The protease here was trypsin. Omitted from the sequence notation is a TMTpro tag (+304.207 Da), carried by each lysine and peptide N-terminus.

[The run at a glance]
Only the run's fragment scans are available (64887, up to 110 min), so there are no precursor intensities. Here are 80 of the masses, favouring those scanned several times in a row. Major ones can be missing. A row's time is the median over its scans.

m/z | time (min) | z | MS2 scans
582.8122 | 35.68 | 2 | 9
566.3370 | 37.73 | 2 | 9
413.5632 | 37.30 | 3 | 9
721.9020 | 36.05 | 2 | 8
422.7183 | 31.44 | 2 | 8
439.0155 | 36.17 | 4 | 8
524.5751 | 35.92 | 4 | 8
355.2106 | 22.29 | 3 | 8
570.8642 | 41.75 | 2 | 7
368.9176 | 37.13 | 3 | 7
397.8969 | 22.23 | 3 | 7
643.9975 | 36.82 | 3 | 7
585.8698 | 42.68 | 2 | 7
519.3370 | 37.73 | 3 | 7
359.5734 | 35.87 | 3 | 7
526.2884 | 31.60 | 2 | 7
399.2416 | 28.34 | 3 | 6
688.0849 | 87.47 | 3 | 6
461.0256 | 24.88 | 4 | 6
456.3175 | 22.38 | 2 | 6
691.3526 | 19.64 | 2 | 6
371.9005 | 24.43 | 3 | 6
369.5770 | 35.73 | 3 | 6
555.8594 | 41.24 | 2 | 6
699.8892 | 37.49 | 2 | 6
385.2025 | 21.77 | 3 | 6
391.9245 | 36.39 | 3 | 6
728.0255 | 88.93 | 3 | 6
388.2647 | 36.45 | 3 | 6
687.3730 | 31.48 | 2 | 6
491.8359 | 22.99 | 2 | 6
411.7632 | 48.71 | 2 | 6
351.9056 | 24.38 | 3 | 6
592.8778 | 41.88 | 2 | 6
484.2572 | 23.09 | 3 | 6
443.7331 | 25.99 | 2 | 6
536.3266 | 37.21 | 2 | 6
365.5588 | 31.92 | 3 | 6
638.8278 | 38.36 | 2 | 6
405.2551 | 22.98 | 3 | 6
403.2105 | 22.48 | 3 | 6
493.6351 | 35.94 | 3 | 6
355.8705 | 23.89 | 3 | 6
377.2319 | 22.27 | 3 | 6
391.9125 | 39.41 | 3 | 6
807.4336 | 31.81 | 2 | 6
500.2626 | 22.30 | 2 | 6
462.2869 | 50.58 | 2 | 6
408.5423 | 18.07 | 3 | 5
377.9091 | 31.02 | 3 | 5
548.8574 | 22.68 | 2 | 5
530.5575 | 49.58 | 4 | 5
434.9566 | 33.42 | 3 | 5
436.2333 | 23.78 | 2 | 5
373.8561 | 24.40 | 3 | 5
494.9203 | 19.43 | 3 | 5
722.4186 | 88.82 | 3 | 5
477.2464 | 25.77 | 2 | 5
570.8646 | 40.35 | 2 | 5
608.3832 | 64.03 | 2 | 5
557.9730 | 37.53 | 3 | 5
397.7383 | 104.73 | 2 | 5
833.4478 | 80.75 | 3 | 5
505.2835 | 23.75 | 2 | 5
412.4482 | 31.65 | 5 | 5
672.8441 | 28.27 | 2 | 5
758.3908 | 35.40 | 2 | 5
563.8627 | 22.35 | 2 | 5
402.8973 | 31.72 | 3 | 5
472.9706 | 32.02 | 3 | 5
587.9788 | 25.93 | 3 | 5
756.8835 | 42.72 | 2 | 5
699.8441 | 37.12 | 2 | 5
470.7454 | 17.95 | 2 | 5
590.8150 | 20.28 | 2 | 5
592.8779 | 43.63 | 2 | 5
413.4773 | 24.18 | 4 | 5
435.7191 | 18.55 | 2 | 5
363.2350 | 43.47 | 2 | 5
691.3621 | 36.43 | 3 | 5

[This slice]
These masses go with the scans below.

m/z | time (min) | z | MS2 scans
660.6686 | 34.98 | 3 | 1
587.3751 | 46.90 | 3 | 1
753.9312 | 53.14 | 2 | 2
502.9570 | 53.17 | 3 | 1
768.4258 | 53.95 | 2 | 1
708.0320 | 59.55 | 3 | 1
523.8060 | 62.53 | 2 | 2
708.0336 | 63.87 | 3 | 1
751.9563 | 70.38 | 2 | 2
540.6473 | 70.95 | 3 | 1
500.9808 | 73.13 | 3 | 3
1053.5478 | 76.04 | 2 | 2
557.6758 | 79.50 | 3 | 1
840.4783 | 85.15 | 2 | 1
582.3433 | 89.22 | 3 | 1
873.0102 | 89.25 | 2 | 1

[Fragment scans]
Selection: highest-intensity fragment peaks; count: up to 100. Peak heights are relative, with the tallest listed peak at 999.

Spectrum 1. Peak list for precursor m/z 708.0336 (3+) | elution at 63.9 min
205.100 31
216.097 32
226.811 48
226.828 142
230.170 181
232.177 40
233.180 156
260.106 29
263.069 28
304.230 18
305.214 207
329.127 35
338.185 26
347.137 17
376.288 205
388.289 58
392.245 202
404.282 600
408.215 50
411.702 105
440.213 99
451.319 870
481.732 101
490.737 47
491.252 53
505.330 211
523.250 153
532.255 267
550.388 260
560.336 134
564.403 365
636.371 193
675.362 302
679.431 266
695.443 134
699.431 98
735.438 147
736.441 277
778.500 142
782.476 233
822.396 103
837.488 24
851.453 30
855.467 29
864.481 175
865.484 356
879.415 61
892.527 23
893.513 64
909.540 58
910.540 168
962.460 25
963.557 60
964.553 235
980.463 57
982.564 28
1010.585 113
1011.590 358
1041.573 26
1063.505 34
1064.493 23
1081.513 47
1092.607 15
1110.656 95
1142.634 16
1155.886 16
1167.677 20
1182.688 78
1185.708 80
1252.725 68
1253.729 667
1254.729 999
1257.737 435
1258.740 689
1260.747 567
Fragment ions:
451.319 y1
564.403 y2
695.443 y3
782.476 y4
910.540 y5
1041.573 y6
392.245 b1
560.336 b3
675.362 b4
822.396 b5
879.415 b6
980.463 b7
1081.513 b8
892.527 y5-H2O
893.513 y5-NH3
962.460 b7-H2O
1063.505 b8-H2O
329.127 MQS-H2O internal
347.137 MQS internal
305.214 cleaved tag
Possible identities:
- SPADM(ox)GTTMQSMLK, probability 99%
Probable co-eluting peptide: VTMVEVK (2+, m/z 707.43): b2 505.330, y2 550.388, b3 636.371, y3 679.431, b4 735.438, y4 778.500, b5 864.481, y5 909.540, y6 1010.585

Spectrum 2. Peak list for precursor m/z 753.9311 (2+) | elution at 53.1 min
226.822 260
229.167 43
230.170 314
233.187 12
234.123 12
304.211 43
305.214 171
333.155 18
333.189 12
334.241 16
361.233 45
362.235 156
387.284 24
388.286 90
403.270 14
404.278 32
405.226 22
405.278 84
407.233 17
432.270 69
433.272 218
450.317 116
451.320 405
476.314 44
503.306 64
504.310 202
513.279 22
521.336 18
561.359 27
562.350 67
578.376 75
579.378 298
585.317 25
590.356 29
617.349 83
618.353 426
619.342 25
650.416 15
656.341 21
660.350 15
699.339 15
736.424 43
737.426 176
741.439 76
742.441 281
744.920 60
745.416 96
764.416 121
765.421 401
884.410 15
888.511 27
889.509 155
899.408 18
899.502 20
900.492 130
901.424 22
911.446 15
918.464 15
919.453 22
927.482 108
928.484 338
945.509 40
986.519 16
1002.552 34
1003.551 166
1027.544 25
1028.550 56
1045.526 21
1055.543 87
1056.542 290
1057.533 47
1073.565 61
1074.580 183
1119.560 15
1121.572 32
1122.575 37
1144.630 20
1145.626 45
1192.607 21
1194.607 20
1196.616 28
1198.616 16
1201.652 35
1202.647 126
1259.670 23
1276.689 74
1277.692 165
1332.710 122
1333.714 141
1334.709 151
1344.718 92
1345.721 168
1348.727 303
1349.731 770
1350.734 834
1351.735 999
Fragment ions:
451.320 y1
579.378 y2
742.441 y3
889.509 y4
1003.551 y5
1074.580 y6
1145.626 y7
362.235 b1
433.272 b2
504.310 b3
618.353 b4
765.421 b5
928.484 b6
1056.542 b7
562.350 y2-NH3
986.519 y5-NH3
334.241 a1
405.278 a2
476.314 a3
590.356 a4
737.426 a5
900.492 a6
1028.550 a7
744.920 p-H2O++
745.416 p-NH3++
333.155 ANF internal
305.214 cleaved tag
Possible identities:
- GAANFYQK, probability 99%

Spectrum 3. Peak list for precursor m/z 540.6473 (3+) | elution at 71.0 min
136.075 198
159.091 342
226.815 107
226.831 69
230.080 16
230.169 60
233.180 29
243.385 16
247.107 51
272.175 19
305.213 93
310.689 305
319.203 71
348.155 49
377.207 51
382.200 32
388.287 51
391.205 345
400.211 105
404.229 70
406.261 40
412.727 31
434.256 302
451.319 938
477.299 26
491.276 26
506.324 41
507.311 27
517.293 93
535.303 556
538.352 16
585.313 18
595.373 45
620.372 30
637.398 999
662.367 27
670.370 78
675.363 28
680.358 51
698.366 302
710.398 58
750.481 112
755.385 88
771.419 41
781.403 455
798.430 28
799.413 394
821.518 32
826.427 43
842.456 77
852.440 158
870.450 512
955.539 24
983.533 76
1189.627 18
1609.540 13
Fragment ions:
451.319 y1
637.398 y2
319.203 y2++
750.481 y3
821.518 y4
434.256 b1
535.303 b2
698.366 b3
799.413 b4
870.450 b5
983.533 b6
620.372 y2-NH3
310.689 y2-NH3++
517.293 b2-H2O
680.358 b3-H2O
781.403 b4-H2O
852.440 b5-H2O
406.261 a1
507.311 a2
670.370 a3
771.419 a4
842.456 a5
955.539 a6
136.075 imm. Y
159.091 imm. W
305.213 cleaved tag
Possible identities:
- ETYTAIWK, probability 99%

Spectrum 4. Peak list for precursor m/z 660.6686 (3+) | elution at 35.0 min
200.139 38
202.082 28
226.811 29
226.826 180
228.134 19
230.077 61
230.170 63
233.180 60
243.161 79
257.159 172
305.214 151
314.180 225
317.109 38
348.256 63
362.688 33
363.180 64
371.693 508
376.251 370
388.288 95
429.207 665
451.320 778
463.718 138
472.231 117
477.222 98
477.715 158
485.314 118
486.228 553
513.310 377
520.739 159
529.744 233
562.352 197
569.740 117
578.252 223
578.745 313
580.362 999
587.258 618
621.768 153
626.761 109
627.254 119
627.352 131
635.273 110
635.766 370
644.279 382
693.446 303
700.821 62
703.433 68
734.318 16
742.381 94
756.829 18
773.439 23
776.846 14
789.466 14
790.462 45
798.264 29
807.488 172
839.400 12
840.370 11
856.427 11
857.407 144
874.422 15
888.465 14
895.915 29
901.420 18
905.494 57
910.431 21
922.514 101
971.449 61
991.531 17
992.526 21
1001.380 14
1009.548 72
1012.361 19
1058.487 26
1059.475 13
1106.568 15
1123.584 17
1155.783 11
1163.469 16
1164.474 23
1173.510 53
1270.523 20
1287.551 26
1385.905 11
Fragment ions:
451.320 y1
580.362 y2
693.446 y3
807.488 y4
922.514 y5
1009.548 y6
1123.584 y7
376.251 b1
513.310 b2
257.159 b2++
627.352 b3
314.180 b3++
742.381 b4
371.693 b4++
857.407 b5
429.207 b5++
971.449 b6
486.228 b6++
1058.487 b7
529.744 b7++
1173.510 b8
587.258 b8++
1287.551 b9
644.279 b9++
700.821 b10++
562.352 y2-H2O
790.462 y4-NH3
905.494 y5-NH3
991.531 y6-H2O
992.526 y6-NH3
1106.568 y7-NH3
362.688 b4-H2O++
363.180 b4-NH3++
839.400 b5-H2O
477.222 b6-H2O++
477.715 b6-NH3++
520.739 b7-H2O++
578.252 b8-H2O++
578.745 b8-NH3++
1270.523 b9-NH3
635.273 b9-H2O++
635.766 b9-NH3++
756.829 b11-NH3++
348.256 a1
485.314 a2
200.139 NL-CO internal
202.082 NS internal
228.134 NL internal
230.077 ND internal
317.109 DNS internal
305.214 cleaved tag
Possible identities:
- AHNDDNSDNLEK, probability 99%

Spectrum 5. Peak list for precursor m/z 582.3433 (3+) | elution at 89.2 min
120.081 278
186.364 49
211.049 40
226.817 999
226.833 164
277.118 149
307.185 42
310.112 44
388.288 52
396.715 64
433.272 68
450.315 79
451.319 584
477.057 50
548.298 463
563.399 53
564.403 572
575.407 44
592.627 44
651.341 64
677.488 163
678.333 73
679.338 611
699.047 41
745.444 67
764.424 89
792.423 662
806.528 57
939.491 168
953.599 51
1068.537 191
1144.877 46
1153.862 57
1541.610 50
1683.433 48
Fragment ions:
451.319 y1
564.403 y2
677.488 y3
806.528 y4
953.599 y5
433.272 b1
548.298 b2
679.338 b3
792.423 b4
939.491 b5
1068.537 b6
651.341 a3
764.424 a4
277.118 FE internal
120.081 imm. F
Possible identities:
- QDMIFEILK, probability 99%

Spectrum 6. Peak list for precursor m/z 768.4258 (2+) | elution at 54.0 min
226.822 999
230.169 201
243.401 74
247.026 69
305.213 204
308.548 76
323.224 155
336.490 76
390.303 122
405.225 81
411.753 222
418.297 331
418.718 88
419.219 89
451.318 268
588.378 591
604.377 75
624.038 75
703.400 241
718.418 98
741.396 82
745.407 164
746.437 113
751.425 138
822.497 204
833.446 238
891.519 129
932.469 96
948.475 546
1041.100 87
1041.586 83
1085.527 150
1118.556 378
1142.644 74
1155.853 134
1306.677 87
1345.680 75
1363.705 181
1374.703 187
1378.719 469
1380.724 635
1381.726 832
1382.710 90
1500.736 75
Fragment ions:
451.318 y1
588.378 y2
703.400 y3
932.469 y5
1118.556 y6
418.297 b1
604.377 b2
718.418 b3
833.446 b4
948.475 b5
1085.527 b6
390.303 a1
305.213 cleaved tag
Possible identities:
- LWNDDHK, probability 99%

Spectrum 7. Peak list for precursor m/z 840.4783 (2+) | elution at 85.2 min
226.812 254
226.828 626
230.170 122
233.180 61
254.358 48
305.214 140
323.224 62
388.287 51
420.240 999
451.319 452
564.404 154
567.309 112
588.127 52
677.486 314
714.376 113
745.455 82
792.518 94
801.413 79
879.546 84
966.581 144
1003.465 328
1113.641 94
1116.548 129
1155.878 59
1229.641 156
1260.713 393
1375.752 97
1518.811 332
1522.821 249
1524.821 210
Fragment ions:
451.319 y1
564.404 y2
677.486 y3
792.518 y4
879.546 y5
966.581 y6
1113.641 y7
1260.713 y8
420.240 b1
567.309 b2
714.376 b3
801.413 b4
1003.465 b6
1116.548 b7
1229.641 b8
305.214 cleaved tag
Possible identities:
- N(deam)FFSSDLLK, probability 99%

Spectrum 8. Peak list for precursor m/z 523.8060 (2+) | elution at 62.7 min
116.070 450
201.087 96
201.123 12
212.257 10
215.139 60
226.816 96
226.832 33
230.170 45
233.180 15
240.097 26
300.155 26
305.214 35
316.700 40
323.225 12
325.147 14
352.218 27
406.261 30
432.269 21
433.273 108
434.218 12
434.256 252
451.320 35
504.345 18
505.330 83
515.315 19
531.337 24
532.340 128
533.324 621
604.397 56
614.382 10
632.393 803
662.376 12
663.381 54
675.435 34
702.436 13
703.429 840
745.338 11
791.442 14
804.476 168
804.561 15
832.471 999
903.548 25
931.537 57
Fragment ions:
116.070 y1
215.139 y2
434.256 b1
533.324 b2
632.393 b3
703.429 b4
832.471 b5
931.537 b6
515.315 b2-H2O
614.382 b3-H2O
406.261 a1
505.330 a2
604.397 a3
675.435 a4
804.476 a5
903.548 a6
201.087 AE internal
300.155 VAE internal
305.214 cleaved tag
Possible identities:
- EVVAEVP, probability 90%

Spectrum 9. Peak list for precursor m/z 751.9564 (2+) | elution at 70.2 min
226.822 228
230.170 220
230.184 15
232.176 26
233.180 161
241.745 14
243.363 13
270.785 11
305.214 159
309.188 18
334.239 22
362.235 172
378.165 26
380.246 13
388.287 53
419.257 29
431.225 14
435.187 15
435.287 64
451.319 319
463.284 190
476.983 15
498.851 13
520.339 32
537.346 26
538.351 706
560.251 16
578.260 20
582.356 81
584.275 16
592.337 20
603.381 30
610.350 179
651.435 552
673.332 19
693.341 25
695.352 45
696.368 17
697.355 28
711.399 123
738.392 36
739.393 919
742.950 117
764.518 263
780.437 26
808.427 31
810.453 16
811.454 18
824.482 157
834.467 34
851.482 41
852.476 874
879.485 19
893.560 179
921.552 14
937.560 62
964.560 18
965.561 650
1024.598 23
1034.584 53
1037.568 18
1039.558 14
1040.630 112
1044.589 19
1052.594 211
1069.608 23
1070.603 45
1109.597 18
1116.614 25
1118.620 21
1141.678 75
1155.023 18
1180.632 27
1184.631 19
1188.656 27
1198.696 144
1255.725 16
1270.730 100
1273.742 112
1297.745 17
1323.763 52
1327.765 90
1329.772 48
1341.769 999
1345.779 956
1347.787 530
Fragment ions:
451.319 y1
538.351 y2
651.435 y3
764.518 y4
893.560 y5
1040.630 y6
1141.678 y7
362.235 b1
463.284 b2
610.350 b3
739.393 b4
852.476 b5
965.561 b6
1052.594 b7
520.339 y2-H2O
592.337 b3-H2O
834.467 b5-H2O
1034.584 b7-H2O
334.239 a1
435.287 a2
582.356 a3
711.399 a4
824.482 a5
937.560 a6
1024.598 a7
742.950 p-H2O++
378.165 TFE internal
305.214 cleaved tag
Possible identities:
- GTFEIISK, probability 50%
- GTFELISK, probability 50%

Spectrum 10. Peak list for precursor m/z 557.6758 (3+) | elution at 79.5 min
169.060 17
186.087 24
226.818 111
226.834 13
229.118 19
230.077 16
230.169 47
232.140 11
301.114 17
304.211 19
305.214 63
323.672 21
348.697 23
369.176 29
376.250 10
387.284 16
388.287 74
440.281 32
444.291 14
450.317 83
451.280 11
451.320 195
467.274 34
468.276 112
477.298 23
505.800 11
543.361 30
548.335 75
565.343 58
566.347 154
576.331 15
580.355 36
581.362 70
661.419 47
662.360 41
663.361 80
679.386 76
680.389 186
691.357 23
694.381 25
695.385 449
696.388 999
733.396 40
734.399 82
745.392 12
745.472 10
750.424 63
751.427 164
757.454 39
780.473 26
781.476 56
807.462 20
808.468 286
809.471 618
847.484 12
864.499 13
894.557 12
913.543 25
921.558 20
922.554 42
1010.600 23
Fragment ions:
232.140 y2
444.291 y4
543.361 y5
757.454 y7
913.543 y9
1010.600 y10
505.800 y10++
376.250 b1
477.298 b2
548.335 b3
661.419 b4
305.214 cleaved tag
Possible identities:
- ATALPGVDVVIVGR, probability 90%
Probable co-eluting peptide: YLDLIANDK (3+, m/z 558.33): y1 451.320, y2 566.347, b2 581.362, y3 680.389, b3 696.388, y4 751.427, b4 809.471, b5 922.554

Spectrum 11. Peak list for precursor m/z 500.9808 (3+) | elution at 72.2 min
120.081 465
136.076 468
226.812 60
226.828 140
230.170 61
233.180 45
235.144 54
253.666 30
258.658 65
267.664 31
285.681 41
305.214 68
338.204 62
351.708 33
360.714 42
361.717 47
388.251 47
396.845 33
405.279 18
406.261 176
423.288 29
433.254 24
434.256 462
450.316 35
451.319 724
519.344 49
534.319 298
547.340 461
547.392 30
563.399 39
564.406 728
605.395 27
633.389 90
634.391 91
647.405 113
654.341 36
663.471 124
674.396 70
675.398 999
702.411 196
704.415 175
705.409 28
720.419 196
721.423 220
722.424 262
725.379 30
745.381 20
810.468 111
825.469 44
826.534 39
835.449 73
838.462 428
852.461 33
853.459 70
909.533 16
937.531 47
Fragment ions:
451.319 y1
564.406 y2
663.471 y3
826.534 y4
434.256 b1
547.340 b2
675.398 b3
838.462 b4
937.531 b5
406.261 a1
519.344 a2
647.405 a3
810.468 a4
909.533 a5
136.076 imm. Y
305.214 cleaved tag
Possible identities:
- ELQYVLK, probability 99%

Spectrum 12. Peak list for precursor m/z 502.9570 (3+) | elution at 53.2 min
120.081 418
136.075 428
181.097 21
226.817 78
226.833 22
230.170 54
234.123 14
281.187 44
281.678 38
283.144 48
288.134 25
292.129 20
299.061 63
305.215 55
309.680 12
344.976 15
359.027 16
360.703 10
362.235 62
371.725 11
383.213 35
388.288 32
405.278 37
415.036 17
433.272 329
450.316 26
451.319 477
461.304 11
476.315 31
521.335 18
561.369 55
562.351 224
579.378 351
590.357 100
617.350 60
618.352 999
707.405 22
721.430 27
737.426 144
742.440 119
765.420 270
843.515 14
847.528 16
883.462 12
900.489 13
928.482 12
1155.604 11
The same neutral mass as scan 2, in a different charge state and at about the same time. Recurring here: that scan's b1, b2, b4, b5, b6, y1, y2 and y3.
Fragment ions:
451.319 y1
579.378 y2
742.440 y3
371.725 y3++
362.235 b1
433.272 b2
618.352 b4
765.420 b5
928.482 b6
561.369 y2-H2O
562.351 y2-NH3
281.678 y2-NH3++
405.278 a2
476.315 a3
590.357 a4
737.426 a5
900.489 a6
292.129 YQ internal
120.081 imm. F
136.075 imm. Y
305.215 cleaved tag
Possible identities:
- GAANFYQK, probability 99%

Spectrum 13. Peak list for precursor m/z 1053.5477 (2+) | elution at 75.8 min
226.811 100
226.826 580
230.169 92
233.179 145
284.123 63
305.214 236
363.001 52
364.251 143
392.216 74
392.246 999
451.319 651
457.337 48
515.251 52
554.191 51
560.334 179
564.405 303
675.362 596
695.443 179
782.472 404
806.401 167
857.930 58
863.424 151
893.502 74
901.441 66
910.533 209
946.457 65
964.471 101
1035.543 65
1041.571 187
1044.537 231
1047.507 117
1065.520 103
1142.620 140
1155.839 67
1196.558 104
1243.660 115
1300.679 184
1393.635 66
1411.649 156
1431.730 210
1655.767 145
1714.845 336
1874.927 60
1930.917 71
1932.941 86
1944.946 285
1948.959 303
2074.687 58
Against scan 1, the neutral mass is about 16.00 Da lighter. Shared peaks include scan 1's b3, b4, y1, y2, y3, y4, y5 and y6. Shifted by that mass: scan 1's b5 to 806.401, b6 to 863.424, b7 to 964.471, b8 to 1065.520.
Fragment ions:
451.319 y1
564.405 y2
695.443 y3
782.472 y4
910.533 y5
1041.571 y6
1142.620 y7
1243.660 y8
1300.679 y9
1431.730 y10
1714.845 y13
857.930 y13++
392.246 b1
560.334 b3
675.362 b4
806.401 b5
863.424 b6
964.471 b7
1065.520 b8
1196.558 b9
1411.649 b11
1655.767 b13
893.502 y5-NH3
946.457 b7-H2O
1047.507 b8-H2O
1393.635 b11-H2O
364.251 a1
1044.537 p-H2O++
284.123 PAD internal
305.214 cleaved tag
Possible identities:
- SPADMGTTMQSMLK, probability 99%

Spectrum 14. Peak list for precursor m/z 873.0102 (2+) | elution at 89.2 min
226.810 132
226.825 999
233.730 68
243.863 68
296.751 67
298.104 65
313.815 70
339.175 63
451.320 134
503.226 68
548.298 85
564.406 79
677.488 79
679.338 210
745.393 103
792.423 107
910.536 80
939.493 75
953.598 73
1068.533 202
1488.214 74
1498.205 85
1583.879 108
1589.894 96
Same neutral mass as scan 5, in a different charge state and at about the same time. Recurring here: scan 5's b3, b4, b5, b6, y1, y2, y3 and y5.
Fragment ions:
451.320 y1
564.406 y2
677.488 y3
953.598 y5
548.298 b2
679.338 b3
792.423 b4
939.493 b5
1068.533 b6
Possible identities:
- QDMIFEILK, probability 99%

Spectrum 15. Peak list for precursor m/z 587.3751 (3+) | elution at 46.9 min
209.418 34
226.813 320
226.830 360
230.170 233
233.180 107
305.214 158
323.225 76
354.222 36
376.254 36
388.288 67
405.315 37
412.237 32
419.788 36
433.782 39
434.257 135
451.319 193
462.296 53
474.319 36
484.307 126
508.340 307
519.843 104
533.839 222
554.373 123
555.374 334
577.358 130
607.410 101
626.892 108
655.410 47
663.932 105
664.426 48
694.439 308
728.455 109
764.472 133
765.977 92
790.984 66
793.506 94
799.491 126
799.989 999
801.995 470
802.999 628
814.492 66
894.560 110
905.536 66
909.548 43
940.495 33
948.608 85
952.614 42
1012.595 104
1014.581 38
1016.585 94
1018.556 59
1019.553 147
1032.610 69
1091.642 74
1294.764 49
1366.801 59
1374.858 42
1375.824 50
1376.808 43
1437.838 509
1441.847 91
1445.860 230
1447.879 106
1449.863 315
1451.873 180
Fragment ions:
451.319 y1
508.340 y2
607.410 y3
694.439 y4
793.506 y5
894.560 y6
663.932 y7++
434.257 b1
433.782 b2++
484.307 b3++
533.839 b4++
577.358 b5++
626.892 b6++
655.410 b7++
305.214 cleaved tag
Possible identities:
- EKTVSVGK, probability 99%

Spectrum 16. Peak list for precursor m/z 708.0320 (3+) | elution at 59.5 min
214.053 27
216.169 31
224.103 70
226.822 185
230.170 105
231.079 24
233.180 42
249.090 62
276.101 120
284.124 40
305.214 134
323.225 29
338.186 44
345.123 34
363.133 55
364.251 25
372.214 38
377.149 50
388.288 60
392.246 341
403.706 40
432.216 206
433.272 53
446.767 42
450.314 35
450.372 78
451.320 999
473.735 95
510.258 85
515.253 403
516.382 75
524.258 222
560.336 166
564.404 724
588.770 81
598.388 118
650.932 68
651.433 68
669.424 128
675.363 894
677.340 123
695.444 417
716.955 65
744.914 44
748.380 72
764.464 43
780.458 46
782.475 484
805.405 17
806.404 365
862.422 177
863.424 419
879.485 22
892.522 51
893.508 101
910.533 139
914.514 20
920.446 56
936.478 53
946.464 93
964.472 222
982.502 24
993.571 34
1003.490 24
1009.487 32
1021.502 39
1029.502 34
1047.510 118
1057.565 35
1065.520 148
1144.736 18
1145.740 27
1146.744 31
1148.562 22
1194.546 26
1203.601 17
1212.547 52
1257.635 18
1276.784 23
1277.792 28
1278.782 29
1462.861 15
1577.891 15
Same precursor as scan 1, but 4 min earlier. A modification may sit on another residue here, which would move the fragments between the two sites. The peaks in common include that scan's b1, b3, b4, y1, y2, y3, y4 and y5.
Fragment ions:
451.320 y1
564.404 y2
695.444 y3
782.475 y4
910.533 y5
1057.565 y6
392.246 b1
560.336 b3
675.363 b4
806.404 b5
863.424 b6
964.472 b7
1065.520 b8
1212.547 b9
764.464 y4-H2O
892.522 y5-H2O
893.508 y5-NH3
446.767 y5-H2O++
993.571 y6-CH4SO
946.464 b7-H2O
1047.510 b8-H2O
1148.562 b9-CH4SO
1194.546 b9-H2O
364.251 a1
936.478 a7
231.079 TM(ox)-H2O internal
249.090 TM(ox) internal
276.101 M(ox)Q internal
284.124 PAD internal
345.123 M(ox)QS-H2O internal
363.133 M(ox)QS internal
377.149 TM(ox)Q internal
305.214 cleaved tag
Possible identities:
- SPADMGTTM(ox)QSMLK, probability 99%

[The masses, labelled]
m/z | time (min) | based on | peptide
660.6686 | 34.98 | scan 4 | AHNDDNSDNLEK
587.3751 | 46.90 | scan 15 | EKTVSVGK
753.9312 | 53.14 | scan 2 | GAANFYQK
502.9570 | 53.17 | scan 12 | GAANFYQK
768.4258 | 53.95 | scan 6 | LWNDDHK
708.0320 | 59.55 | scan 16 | SPADMGTTM(ox)QSMLK
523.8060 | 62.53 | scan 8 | EVVAEVP
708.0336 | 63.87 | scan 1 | SPADM(ox)GTTMQSMLK
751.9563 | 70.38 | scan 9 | GTFEIISK (I or L uncertain)
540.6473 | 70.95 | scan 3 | ETYTAIWK
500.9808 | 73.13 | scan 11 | ELQYVLK
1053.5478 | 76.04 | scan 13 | SPADMGTTMQSMLK
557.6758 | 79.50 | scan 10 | ATALPGVDVVIVGR
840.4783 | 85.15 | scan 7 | N(deam)FFSSDLLK
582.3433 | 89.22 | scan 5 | QDMIFEILK
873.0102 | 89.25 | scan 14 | QDMIFEILK